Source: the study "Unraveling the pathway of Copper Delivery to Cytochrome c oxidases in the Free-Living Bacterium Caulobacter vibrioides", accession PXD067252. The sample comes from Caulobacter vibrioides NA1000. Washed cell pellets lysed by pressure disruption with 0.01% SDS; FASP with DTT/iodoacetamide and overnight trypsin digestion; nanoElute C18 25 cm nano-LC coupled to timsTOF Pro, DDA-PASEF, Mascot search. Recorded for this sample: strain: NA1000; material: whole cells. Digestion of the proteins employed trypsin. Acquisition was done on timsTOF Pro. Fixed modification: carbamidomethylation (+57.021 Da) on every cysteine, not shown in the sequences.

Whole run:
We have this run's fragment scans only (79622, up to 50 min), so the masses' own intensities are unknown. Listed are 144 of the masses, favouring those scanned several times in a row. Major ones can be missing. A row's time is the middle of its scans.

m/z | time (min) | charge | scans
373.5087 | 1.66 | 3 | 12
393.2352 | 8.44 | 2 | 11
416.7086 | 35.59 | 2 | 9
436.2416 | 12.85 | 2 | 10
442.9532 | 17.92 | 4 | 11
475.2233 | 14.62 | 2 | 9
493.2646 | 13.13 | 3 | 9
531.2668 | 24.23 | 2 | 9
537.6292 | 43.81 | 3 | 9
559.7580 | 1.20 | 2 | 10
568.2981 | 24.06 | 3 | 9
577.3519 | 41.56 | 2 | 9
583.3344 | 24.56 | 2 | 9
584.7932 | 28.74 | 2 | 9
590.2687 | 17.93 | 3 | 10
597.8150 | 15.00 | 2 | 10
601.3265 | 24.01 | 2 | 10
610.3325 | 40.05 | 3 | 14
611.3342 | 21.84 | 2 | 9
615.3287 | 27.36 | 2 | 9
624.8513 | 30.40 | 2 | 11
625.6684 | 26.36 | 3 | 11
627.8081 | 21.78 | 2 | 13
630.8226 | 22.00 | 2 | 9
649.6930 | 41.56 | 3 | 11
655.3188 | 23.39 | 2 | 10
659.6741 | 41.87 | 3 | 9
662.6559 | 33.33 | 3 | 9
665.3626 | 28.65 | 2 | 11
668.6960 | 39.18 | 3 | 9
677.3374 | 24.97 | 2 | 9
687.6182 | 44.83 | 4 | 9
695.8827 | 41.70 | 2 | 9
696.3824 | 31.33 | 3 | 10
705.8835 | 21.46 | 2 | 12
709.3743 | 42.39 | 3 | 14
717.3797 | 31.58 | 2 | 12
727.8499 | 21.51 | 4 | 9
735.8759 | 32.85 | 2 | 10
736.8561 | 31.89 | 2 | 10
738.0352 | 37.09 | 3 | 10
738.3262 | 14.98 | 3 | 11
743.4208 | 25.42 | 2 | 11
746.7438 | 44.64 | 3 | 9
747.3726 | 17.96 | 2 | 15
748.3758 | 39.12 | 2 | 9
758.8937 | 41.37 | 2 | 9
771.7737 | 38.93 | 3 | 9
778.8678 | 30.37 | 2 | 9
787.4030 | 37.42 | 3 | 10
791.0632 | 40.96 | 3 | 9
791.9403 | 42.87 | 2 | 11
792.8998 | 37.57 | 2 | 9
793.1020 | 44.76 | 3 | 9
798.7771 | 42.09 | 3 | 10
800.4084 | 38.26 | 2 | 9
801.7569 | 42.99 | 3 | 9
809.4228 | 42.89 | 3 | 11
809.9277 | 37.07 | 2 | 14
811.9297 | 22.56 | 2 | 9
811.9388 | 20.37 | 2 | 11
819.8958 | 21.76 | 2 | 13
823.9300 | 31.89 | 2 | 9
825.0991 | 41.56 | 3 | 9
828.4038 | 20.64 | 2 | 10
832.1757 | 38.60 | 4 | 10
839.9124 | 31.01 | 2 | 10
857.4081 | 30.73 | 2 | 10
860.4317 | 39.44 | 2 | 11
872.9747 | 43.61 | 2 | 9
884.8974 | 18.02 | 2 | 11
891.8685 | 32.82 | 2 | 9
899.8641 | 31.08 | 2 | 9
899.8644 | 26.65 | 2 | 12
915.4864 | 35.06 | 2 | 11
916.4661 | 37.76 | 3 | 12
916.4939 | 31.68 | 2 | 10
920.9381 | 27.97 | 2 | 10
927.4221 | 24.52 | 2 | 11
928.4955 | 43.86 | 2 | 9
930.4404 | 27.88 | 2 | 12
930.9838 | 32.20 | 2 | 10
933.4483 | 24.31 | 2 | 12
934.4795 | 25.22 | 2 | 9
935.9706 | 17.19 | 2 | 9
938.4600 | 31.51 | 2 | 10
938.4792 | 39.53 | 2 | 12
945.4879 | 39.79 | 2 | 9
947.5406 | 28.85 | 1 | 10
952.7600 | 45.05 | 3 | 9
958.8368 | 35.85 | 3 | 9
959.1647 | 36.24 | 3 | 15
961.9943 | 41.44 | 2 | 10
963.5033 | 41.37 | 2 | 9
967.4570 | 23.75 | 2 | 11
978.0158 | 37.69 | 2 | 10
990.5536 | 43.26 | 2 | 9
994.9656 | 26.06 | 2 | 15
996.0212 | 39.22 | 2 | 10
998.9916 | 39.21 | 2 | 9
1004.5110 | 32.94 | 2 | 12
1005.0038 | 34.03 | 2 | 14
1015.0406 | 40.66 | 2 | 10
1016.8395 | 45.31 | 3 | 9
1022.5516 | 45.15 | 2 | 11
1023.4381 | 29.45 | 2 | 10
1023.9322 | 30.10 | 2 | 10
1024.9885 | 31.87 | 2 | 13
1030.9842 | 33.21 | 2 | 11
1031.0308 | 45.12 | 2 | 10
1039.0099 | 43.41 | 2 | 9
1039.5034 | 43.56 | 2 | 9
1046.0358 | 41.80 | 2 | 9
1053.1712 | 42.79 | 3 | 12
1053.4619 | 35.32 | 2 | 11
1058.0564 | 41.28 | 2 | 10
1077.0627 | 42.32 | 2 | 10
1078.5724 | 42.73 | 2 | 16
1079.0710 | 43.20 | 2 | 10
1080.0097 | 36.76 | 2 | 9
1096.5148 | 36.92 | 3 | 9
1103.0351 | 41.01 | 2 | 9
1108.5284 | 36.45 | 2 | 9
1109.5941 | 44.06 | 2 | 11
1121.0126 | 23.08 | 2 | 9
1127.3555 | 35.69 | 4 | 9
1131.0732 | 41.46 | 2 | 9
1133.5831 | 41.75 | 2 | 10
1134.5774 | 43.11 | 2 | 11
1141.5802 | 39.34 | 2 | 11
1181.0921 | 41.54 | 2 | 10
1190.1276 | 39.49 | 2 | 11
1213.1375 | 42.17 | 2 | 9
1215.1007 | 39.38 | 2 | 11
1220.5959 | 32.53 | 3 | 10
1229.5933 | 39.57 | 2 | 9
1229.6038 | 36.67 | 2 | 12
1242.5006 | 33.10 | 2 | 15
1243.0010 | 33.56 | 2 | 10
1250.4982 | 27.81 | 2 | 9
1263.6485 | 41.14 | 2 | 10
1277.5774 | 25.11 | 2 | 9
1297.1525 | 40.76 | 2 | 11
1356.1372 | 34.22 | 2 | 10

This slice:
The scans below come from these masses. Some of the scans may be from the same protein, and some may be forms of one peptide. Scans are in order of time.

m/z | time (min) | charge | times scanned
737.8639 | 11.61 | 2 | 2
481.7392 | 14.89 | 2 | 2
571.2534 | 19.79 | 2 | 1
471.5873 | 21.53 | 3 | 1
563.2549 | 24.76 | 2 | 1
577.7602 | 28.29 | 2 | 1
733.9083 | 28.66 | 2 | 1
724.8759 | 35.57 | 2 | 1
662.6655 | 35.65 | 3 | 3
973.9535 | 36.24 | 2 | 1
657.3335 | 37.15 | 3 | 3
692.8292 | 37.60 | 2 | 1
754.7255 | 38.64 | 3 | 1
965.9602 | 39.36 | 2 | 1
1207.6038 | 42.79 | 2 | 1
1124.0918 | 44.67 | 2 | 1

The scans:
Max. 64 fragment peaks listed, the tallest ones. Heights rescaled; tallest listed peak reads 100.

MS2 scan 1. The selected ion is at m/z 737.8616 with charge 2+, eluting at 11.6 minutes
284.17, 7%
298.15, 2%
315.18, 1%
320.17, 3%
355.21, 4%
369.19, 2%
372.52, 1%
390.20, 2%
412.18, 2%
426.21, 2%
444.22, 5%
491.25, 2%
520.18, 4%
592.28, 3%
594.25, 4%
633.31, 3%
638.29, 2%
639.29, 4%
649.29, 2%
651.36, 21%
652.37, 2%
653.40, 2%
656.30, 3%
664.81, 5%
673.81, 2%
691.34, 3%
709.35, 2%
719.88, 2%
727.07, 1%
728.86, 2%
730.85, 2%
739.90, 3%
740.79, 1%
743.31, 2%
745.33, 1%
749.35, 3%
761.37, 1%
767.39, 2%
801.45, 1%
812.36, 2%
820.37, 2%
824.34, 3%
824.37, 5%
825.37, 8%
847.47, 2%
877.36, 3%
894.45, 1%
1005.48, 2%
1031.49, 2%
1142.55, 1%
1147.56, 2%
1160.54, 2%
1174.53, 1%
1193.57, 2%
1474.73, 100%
Fragment assignments: y2 284.17 | y3 355.21 | y6 651.36 | y8 894.45 | y9 1031.49 | y10 1160.54 | b2 315.18 | b3 444.22 | b5 709.35 | b6 824.37 | b11^2+ 664.81 | y7-NH3 749.35 | y10-H2O 1142.55 | b2-NH3 298.15 | b3-H2O 426.21 | b5-H2O 691.34 | b10-NH3 1174.53 | b11-NH3^2+ 656.30 | parent-H2O^2+ 728.86
Peptide: WKEHQDPQAAHK
Confidence in the match: confident, 99%
Runners-up: -

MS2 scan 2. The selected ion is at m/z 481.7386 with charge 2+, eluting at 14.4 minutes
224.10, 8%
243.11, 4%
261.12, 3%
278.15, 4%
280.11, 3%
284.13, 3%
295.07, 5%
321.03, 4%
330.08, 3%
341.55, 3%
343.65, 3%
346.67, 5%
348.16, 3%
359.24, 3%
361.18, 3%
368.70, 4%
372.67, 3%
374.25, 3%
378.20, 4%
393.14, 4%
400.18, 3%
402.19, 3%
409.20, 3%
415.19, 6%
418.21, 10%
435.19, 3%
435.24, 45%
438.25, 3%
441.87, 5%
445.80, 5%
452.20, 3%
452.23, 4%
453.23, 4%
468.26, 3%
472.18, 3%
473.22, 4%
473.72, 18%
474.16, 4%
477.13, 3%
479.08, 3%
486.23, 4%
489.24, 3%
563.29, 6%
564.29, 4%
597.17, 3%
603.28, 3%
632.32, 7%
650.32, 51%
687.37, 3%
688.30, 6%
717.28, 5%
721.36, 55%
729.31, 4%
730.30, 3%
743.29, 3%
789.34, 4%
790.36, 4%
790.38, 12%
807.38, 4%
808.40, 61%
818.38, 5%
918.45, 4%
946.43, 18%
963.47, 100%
Fragment assignments: y3 435.24 | y4 563.29 | y5 650.32 | y6 721.36 | y6^2+ 361.18 | y7 808.40 | y8^2+ 453.23 | b5 400.18 | y3-NH3 418.21 | y5-H2O 632.32 | y7-H2O 790.38 | b3-H2O 224.10 | internal-PY 261.12
Peptide: GPSASQPYR
Confidence in the match: confident, 99%
Runners-up: -

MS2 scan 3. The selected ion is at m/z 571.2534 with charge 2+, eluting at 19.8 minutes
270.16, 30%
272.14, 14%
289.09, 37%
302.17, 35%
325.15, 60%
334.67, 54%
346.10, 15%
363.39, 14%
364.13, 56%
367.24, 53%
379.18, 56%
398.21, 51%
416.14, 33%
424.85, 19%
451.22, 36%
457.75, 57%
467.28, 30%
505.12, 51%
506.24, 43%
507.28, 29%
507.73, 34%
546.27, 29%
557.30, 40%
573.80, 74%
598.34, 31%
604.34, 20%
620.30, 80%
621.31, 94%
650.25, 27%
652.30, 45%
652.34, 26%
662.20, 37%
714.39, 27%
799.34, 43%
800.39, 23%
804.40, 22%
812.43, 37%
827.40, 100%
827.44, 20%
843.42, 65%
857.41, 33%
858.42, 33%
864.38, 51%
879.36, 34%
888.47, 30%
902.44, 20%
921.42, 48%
Fragment assignments: y5 621.31 | y7 864.38 | y8 921.42 | y5-CH4SO 557.30 | y7-CH4SO 800.39 | y8-CH4SO 857.41 | y8-CH4SO M+1 858.42
Peptide: GYGDQDLAM(ox)R
Confidence in the match: probable, 90%
Runners-up: -

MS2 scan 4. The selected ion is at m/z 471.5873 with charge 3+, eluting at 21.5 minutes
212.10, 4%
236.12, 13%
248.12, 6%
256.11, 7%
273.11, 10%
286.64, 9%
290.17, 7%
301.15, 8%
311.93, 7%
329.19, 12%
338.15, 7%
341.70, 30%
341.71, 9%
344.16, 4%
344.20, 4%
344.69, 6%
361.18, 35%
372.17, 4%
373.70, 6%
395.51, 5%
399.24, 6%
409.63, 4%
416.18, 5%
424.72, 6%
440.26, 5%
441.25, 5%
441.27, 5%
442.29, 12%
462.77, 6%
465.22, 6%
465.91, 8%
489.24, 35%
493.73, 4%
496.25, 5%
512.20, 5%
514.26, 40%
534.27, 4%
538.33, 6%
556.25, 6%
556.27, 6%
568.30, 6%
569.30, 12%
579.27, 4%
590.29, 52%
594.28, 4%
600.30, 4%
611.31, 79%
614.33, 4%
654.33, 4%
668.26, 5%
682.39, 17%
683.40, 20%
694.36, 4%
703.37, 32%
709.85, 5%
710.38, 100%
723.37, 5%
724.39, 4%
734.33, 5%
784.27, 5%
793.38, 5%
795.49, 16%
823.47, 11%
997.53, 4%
Fragment assignments: y3 361.18 | y4 489.24 | y5 590.29 | y6 703.37 | b3 399.24 | b4 514.26 | b5 611.31 | b6 710.38 | b7 823.47 | b8^2+ 462.77 | y3-NH3 344.16 | y4-H2O^2+ 236.12 | y5-H2O^2+ 286.64 | y8-H2O^2+ 441.25 | b4-H2O 496.25 | b5-NH3 594.28 | a6 682.39 | parent-NH3^3+ 465.91 | internal-TQA 301.15 | internal-TQAD 416.18
Peptide: LERDPVITQADR
Confidence in the match: confident, 99%
Runners-up: -

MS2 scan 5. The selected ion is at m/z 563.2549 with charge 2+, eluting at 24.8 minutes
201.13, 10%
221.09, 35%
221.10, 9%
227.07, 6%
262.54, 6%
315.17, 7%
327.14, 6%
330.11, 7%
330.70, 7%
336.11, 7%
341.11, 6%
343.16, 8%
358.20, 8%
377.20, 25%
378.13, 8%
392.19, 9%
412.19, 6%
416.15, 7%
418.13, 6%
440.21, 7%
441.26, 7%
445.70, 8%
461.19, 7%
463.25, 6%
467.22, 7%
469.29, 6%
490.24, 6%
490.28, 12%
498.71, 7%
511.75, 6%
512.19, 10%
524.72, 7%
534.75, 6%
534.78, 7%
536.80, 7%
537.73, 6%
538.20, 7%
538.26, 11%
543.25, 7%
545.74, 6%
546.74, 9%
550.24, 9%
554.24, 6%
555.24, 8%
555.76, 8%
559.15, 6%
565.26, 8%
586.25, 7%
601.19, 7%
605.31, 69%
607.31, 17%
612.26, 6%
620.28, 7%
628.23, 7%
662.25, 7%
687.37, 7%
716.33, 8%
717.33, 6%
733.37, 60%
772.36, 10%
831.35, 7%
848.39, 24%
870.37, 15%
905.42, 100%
Relative to scan 3, this peptide measures about 16.00 Da lighter. Moved by the same mass: that scan's y5 to 605.31, y7 to 848.39, y8 to 905.42.
Fragment assignments: y3 377.20 | y4 490.28 | y5 605.31 | y6 733.37 | y7 848.39 | y8 905.42 | y9^2+ 534.75 | y6-NH3 716.33 | parent-H2O^2+ 554.24
Peptide: GYGDQDLAMR
Confidence in the match: confident, 99%
Runners-up: -

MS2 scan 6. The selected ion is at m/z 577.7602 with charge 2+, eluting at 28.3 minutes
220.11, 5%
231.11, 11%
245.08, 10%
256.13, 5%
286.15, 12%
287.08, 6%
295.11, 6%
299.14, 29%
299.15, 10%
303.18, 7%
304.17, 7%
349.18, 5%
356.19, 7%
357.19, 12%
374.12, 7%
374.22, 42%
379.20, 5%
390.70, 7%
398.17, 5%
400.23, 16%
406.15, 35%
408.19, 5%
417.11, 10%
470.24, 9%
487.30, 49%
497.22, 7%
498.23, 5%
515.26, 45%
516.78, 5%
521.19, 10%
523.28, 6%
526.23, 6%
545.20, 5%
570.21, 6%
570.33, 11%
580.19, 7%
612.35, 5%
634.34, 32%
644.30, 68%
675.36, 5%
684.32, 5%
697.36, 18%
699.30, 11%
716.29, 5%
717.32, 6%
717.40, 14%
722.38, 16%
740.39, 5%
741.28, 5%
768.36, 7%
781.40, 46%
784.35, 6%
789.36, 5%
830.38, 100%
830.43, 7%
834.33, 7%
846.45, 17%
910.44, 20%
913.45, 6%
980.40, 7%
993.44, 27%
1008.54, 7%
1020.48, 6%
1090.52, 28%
Fragment assignments: y2 303.18 | y3 374.22 | y4 487.30 | y5 634.34 | y6 781.40 | y7 910.44 | b2 245.08 | b3 374.12 | b4 521.19 | b8 980.40 | y2-NH3 286.15 | y3-NH3 357.19 | y5-CH4SO 570.33 | y6-CH4SO 717.40 | y7-CH4SO 846.45 | b7-H2O 834.33 | internal-FM(ox)L 408.19
Peptide: DEEFM(ox)LAQR
Confidence in the match: confident, 99%
Runners-up: -
Likely also present: YYWEDGAPR [z=2] - y4 400.23 | y5 515.26 | y6 644.30 | y7 830.38 | y8 993.44

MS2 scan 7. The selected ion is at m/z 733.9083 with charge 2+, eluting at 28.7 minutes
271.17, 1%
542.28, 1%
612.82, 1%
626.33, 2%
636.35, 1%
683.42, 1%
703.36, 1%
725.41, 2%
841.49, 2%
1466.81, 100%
Fragment assignments: y6 683.42 | y8 841.49 | b6 626.33 | y2-NH3 271.17 | parent-NH3^2+ 725.41 | parent 1466.81
Peptide: RLSGPDASLNAPLR
Confidence in the match: possible, 60%
Runners-up: something unlisted - possible, 40%

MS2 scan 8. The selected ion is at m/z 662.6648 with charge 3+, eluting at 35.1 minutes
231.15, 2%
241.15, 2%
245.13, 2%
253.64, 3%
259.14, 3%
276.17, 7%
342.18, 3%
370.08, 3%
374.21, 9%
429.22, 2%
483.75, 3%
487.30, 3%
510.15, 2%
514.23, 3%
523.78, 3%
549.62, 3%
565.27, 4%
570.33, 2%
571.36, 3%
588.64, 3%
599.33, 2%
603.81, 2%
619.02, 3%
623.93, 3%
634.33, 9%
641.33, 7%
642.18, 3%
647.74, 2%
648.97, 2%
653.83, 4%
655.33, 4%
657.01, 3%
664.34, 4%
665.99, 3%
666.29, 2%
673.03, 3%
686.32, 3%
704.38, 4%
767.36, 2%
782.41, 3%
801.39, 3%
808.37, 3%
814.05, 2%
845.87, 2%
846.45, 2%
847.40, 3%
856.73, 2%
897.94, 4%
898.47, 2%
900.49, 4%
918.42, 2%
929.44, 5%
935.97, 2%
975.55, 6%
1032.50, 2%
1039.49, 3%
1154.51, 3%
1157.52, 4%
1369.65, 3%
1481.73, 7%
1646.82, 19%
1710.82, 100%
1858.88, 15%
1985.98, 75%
Against scan 6, this peptide measures about 831.47 Da heavier. The peaks in common include that scan's y3, y4 and y5.
Fragment assignments: y3 374.21 | y4 487.30 | y5 634.33 | y8 1039.49 | y9 1154.51 | y11 1369.65 | y14 1710.82 | y15^2+ 929.44 | b2 276.17 | b6 704.38 | y7-CH4SO 846.45 | y14-CH4SO 1646.82 | y14-NH3^2+ 847.40 | b5-H2O 599.33 | b15-NH3^2+ 897.94 | parent-CH4SO^3+ 641.33 | parent 1985.98 | internal-PML 342.18
Peptide: KFPMLSKDEEFM(ox)LAQR
Confidence in the match: confident, 99%
Runners-up: -

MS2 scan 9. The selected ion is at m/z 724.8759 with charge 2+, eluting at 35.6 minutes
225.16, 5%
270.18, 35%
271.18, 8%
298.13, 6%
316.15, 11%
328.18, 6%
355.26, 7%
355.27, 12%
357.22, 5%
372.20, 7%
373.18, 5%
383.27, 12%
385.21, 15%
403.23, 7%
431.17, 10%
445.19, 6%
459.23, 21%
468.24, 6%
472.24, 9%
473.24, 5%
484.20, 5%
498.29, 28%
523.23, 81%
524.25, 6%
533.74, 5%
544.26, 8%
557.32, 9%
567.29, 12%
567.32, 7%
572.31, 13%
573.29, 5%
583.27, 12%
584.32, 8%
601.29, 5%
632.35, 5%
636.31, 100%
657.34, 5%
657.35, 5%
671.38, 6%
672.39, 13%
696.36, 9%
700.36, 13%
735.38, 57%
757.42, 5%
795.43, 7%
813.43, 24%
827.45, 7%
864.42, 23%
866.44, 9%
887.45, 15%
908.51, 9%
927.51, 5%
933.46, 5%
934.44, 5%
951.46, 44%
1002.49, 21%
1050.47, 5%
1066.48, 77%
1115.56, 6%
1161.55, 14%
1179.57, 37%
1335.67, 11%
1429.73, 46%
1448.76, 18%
Fragment assignments: y4 523.23 | y5 636.31 | y6 735.38 | y7 864.42 | y8 951.46 | y9 1066.48 | y9^2+ 533.74 | y10 1179.57 | y12 1335.67 | b3 270.18 | b4 383.27 | b5 498.29 | b8 813.43 | y4-CH4SO 459.23 | y5-CH4SO 572.31 | y8-CH4SO 887.45 | y8-H2O 933.46 | y8-NH3 934.44 | y9-CH4SO 1002.49 | y10-CH4SO 1115.56 | y10-H2O 1161.55 | b6-H2O 567.32 | b7-H2O 696.36 | b8-H2O 795.43 | b9-H2O 908.51 | internal-LDS 316.15 | internal-VLD 328.18 | internal-GVLD 385.21 | internal-DSEV 431.17 | internal-LDSE 445.19
Peptide: LGVLDSEVISM(ox)NR
Confidence in the match: confident, 99%
Runners-up: -

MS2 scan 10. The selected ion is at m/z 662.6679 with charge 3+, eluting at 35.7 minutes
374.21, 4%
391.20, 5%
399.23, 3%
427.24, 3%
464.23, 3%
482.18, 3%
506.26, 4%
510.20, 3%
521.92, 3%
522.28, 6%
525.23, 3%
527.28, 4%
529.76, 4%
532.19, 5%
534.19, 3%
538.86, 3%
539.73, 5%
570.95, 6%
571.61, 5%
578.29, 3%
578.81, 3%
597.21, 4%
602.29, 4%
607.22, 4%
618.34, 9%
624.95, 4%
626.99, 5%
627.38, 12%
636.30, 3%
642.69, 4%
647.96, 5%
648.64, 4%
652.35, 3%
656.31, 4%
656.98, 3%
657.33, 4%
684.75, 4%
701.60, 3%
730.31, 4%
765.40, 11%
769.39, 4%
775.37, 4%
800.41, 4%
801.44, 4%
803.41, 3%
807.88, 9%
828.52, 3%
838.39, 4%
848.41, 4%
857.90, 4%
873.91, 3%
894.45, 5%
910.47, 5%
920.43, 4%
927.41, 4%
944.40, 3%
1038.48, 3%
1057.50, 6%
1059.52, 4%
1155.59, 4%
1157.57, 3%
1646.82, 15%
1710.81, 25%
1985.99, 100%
Fragment assignments: y3 374.21 | y5 618.34 | y6 765.40 | y7 894.45 | y14 1710.81 | y14-CH4SO 1646.82 | y15-H2O^2+ 920.43 | b10-H2O^2+ 602.29 | parent-NH3^3+ 656.98 | parent 1985.99
Peptide: KFPM(ox)LSKDEEFMLAQR
Confidence in the match: probable, 90%
Runners-up: -

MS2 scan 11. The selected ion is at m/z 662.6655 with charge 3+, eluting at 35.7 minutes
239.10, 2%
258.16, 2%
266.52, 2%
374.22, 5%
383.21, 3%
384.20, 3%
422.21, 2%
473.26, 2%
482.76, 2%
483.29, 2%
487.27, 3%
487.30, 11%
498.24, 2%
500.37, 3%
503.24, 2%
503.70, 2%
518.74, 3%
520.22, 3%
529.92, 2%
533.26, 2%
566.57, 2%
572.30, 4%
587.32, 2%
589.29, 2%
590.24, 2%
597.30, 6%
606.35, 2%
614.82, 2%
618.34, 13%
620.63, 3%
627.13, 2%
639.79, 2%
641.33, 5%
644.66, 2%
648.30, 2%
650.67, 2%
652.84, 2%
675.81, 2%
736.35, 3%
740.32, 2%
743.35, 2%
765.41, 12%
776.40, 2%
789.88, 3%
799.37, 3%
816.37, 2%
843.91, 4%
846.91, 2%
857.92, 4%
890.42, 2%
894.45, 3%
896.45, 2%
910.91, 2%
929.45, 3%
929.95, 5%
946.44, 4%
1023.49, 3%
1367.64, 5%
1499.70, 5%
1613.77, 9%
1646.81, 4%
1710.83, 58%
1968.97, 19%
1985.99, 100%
Same precursor as scan 8. A modification may sit on another residue here, which would move the fragments between the two sites. The peaks in common include scan 8's y3, y4, y14 and y15^2+.
Fragment assignments: y3 374.22 | y4 487.30 | y5 618.34 | y6 765.41 | y6^2+ 383.21 | y7 894.45 | y8 1023.49 | y13 1613.77 | y14 1710.83 | y15^2+ 929.45 | b12 1499.70 | y14-H2O^2+ 846.91 | b2-H2O 258.16 | b4-NH3 503.24 | parent-CH4SO^3+ 641.33 | parent 1985.99 | y15^2+ M+1 929.95
Peptide: KFPM(ox)LSKDEEFMLAQR
Confidence in the match: confident, 99%
Runners-up: -

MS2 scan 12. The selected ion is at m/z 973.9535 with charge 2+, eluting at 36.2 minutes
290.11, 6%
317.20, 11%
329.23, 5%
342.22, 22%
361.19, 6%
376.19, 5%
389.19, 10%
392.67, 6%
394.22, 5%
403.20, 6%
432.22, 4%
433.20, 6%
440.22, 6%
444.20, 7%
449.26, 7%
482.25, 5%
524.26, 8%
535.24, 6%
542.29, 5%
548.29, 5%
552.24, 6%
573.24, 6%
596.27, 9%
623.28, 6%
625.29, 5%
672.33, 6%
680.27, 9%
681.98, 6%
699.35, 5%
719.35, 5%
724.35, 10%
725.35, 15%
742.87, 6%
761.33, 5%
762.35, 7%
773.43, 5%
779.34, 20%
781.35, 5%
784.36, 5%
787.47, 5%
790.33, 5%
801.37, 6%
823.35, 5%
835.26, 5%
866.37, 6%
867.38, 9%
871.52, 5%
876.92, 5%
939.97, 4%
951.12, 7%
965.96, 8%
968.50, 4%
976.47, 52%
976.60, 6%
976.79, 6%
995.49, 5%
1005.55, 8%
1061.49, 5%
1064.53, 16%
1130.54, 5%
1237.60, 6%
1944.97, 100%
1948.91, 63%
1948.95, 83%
Fragment assignments: y6 724.35 | y11 1237.60 | b4 389.19 | b5 552.24 | b6 623.28 | y3-NH3 376.19 | b8-H2O 779.34 | b9-H2O 866.37 | a5 524.26
Peptide: SAMVYASSSPIEPM(ox)SFAR
Confidence in the match: probable, 90%
Runners-up: -

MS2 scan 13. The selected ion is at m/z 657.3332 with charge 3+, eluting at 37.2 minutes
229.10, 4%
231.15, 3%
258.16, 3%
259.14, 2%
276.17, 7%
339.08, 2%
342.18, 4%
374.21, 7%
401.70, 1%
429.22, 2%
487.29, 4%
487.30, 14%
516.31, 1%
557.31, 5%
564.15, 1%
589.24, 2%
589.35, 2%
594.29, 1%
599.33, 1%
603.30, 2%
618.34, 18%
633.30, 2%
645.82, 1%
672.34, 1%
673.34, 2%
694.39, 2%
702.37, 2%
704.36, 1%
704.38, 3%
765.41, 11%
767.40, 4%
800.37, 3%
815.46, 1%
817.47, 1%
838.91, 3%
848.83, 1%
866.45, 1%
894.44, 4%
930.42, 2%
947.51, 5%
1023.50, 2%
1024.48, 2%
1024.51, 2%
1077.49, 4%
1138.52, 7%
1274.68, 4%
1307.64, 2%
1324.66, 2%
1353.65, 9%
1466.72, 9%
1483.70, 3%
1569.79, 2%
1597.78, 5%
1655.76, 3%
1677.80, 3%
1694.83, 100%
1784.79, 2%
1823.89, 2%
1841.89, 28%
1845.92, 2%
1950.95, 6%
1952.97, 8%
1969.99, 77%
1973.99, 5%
Against scan 8, this peptide measures about 15.99 Da lighter. The peaks in common include that scan's b2, b6, y3 and y4. Shifted by that mass: scan 8's y5 to 618.34, y8 to 1023.50, y9 to 1138.52, y11 to 1353.65, y14 to 1694.83.
Fragment assignments: y3 374.21 | y4 487.30 | y5 618.34 | y6 765.41 | y7 894.44 | y8 1023.50 | y9 1138.52 | y11 1353.65 | y12 1466.72 | y13 1597.78 | y14 1694.83 | y15 1841.89 | b2 276.17 | b6 704.38 | b8 947.51 | b10^2+ 603.30 | b12 1483.70 | y14-NH3 1677.80 | y14-H2O^2+ 838.91 | y15-H2O 1823.89 | b2-H2O 258.16 | b2-NH3 259.14 | b5-H2O 599.33 | b7-NH3 815.46 | b10-H2O^2+ 594.29 | parent 1969.99 | internal-PM 229.10 | internal-PML 342.18 | internal-PMLS 429.22 | internal-PMLSK 557.31 | internal-PMLSKD 672.34 | y8 M+1 1024.51
Peptide: KFPMLSKDEEFMLAQR
Confidence in the match: confident, 99%
Runners-up: -

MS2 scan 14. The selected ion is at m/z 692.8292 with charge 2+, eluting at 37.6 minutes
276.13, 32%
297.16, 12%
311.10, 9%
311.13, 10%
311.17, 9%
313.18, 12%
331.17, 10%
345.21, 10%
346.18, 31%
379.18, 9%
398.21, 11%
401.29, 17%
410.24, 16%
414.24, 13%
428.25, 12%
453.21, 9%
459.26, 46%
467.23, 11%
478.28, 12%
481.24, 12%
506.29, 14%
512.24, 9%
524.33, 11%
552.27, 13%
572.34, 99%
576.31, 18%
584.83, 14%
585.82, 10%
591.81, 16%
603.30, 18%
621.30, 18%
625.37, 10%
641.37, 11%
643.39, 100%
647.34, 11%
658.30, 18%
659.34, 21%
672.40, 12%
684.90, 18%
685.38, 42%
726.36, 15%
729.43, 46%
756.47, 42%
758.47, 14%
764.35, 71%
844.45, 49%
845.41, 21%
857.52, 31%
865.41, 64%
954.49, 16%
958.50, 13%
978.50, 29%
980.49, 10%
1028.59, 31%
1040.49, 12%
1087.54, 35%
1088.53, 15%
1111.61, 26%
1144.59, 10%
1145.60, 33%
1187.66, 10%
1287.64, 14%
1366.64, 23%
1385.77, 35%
Fragment assignments: y4 552.27 | y6 764.35 | y7 865.41 | y8 978.50 | b3 276.13 | b6 621.30 | y8-NH3^2+ 481.24 | b6-H2O 603.30
Peptide: FGAMLTPDDYVR
Confidence in the match: probable, 90%
Runners-up: -

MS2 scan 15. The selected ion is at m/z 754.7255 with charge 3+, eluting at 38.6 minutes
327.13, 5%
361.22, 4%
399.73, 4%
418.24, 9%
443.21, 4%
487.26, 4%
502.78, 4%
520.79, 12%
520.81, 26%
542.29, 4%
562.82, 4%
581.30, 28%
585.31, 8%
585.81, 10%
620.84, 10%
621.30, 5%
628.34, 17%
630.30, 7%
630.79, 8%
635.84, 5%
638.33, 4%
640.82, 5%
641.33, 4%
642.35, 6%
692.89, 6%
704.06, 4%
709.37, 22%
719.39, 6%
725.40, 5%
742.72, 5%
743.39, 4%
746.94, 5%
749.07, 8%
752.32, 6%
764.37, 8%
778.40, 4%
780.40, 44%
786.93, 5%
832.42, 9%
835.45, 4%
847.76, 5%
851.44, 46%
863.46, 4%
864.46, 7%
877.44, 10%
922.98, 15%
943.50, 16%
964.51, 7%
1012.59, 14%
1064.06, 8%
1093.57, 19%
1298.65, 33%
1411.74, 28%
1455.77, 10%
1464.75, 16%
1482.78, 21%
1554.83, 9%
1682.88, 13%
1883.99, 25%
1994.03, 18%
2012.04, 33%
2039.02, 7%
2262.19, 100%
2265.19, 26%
Fragment assignments: y3 361.22 | y4 418.24 | y5 581.30 | y6 709.37 | y7 780.40 | y8 851.44 | y9 964.51 | y10 1093.57 | b5 628.34 | b6 725.40 | b9^2+ 520.79 | b10^2+ 585.31 | b11 1298.65 | b12 1411.74 | b13 1482.78 | b16^2+ 922.98 | b11-NH3^2+ 641.33 | parent 2262.19 | internal-EELA 443.21 | internal-PTTLE 542.29 | b10^2+ M+1 585.81
Peptide: RLKDDPTTLEELAAQYGVSR
Confidence in the match: confident, 99%
Runners-up: -

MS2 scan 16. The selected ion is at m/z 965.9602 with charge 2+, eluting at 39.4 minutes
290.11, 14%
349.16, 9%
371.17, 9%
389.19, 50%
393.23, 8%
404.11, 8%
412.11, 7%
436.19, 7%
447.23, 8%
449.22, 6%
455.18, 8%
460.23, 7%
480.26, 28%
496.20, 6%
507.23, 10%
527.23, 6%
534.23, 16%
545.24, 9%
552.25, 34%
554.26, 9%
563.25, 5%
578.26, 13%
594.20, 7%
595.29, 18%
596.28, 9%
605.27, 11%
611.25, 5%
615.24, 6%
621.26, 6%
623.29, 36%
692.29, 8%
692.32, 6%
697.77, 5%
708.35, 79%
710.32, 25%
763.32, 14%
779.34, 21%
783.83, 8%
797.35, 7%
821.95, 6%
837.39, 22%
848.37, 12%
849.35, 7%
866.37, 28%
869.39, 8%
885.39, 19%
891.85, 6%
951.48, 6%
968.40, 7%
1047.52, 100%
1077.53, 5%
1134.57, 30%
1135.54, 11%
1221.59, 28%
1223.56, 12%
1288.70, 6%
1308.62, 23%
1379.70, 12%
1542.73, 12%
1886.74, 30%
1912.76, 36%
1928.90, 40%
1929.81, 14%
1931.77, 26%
Against scan 12, this peptide measures about 15.99 Da lighter. The peaks in common include that scan's b4, b5 and b6. Shifted by that mass: that scan's y6 to 708.35, y11 to 1221.59.
Fragment assignments: y3 393.23 | y4 480.26 | y6 708.35 | y7 837.39 | y9 1047.52 | y10 1134.57 | y11 1221.59 | y12 1308.62 | y14 1542.73 | b3 290.11 | b4 389.19 | b5 552.25 | b6 623.29 | b7 710.32 | b8 797.35 | b12 1223.56 | b4-H2O 371.17 | b5-H2O 534.23 | b6-H2O 605.27 | b7-H2O 692.32 | b8-H2O 779.34 | b9-H2O 866.37 | a6 595.29
Peptide: SAMVYASSSPIEPMSFAR
Confidence in the match: confident, 99%
Runners-up: -

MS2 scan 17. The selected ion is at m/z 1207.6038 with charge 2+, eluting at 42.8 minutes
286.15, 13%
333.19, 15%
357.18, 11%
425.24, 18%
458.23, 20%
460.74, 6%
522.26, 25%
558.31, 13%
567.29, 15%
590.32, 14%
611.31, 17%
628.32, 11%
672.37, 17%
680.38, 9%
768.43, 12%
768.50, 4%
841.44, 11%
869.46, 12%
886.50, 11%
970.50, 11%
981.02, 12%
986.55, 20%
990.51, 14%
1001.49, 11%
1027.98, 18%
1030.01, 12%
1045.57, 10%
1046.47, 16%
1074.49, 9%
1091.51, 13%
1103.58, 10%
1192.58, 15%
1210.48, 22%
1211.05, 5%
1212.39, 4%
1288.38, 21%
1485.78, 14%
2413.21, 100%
Fragment assignments: nothing assigned
Peptide: no reliable match

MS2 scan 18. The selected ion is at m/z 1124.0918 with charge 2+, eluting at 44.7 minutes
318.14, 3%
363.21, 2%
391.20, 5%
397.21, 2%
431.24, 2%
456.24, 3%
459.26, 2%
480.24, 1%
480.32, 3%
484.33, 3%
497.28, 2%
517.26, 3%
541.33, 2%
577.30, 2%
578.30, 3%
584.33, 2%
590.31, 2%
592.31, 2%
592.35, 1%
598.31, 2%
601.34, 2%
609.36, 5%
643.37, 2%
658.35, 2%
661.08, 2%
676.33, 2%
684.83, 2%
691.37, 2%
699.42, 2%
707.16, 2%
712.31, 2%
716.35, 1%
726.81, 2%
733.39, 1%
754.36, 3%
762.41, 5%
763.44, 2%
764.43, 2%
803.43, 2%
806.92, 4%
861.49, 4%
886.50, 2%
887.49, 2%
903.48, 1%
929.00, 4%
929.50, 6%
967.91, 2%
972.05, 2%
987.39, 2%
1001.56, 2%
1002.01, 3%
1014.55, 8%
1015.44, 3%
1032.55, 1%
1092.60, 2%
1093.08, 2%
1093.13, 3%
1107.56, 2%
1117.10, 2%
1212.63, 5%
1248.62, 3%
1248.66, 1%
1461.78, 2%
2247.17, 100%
Fragment assignments: y5 592.31 | y7 762.41 | y8 861.49 | y10 1032.55 | y12 1248.62 | y18^2+ 929.00 | b4 391.20 | b6 601.34 | b7 658.35 | parent 2247.17 | y18^2+ M+1 929.50
Peptide: GYGLPIGEVISEGNVGLM(ox)QAVK
Confidence in the match: probable, 90%
Runners-up: -

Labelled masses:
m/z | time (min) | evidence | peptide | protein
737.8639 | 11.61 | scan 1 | WKEHQDPQAAHK | rpoH
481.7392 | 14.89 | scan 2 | GPSASQPYR | Uncharacterized protein (A0A0H3C5A8)
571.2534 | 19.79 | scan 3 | GYGDQDLAM(ox)R | sdpA
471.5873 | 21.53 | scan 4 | LERDPVITQADR | sdpA
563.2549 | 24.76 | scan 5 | GYGDQDLAMR | sdpA
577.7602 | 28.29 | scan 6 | DEEFM(ox)LAQR | rpoH
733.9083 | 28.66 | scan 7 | RLSGPDASLNAPLR (uncertain) | rpoH, if the peptide is right
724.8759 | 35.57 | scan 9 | LGVLDSEVISM(ox)NR | rpoH
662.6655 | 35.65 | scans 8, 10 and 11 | KFPMLSKDEEFM(ox)LAQR | rpoH
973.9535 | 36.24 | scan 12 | SAMVYASSSPIEPM(ox)SFAR | Uncharacterized protein (A0A0H3C5A8)
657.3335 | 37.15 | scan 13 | KFPMLSKDEEFMLAQR | rpoH
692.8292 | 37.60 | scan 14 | FGAMLTPDDYVR | sdpA
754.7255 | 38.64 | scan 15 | RLKDDPTTLEELAAQYGVSR | rpoH
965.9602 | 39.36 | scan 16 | SAMVYASSSPIEPMSFAR | Uncharacterized protein (A0A0H3C5A8)
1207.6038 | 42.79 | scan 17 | no label | -
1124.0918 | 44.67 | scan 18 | GYGLPIGEVISEGNVGLM(ox)QAVK | rpoH

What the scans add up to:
- Scans 1, 6, 8, 9, 10, 11, 13, 15 and 18: 6 peptides of RNA polymerase sigma factor RpoH (rpoH, B8H3C3). These scans cover residues 24-51, 69-90, 165-177 and 246-265 of its 295 residues. Scan 7 may belong here too.
- Scans 2, 12 and 16: 2 peptides of Uncharacterized protein (CCNA_01025, A0A0H3C5A8). These scans cover residues 24-41 and 177-185 of its 207 residues.
- Scans 3, 4, 5 and 14: 3 peptides of Soluble lytic murein transglycosylase SdpA (sdpA, A0A0H3C7P1). These scans cover residues 197-208, 426-437 and 487-496 of its 699 residues.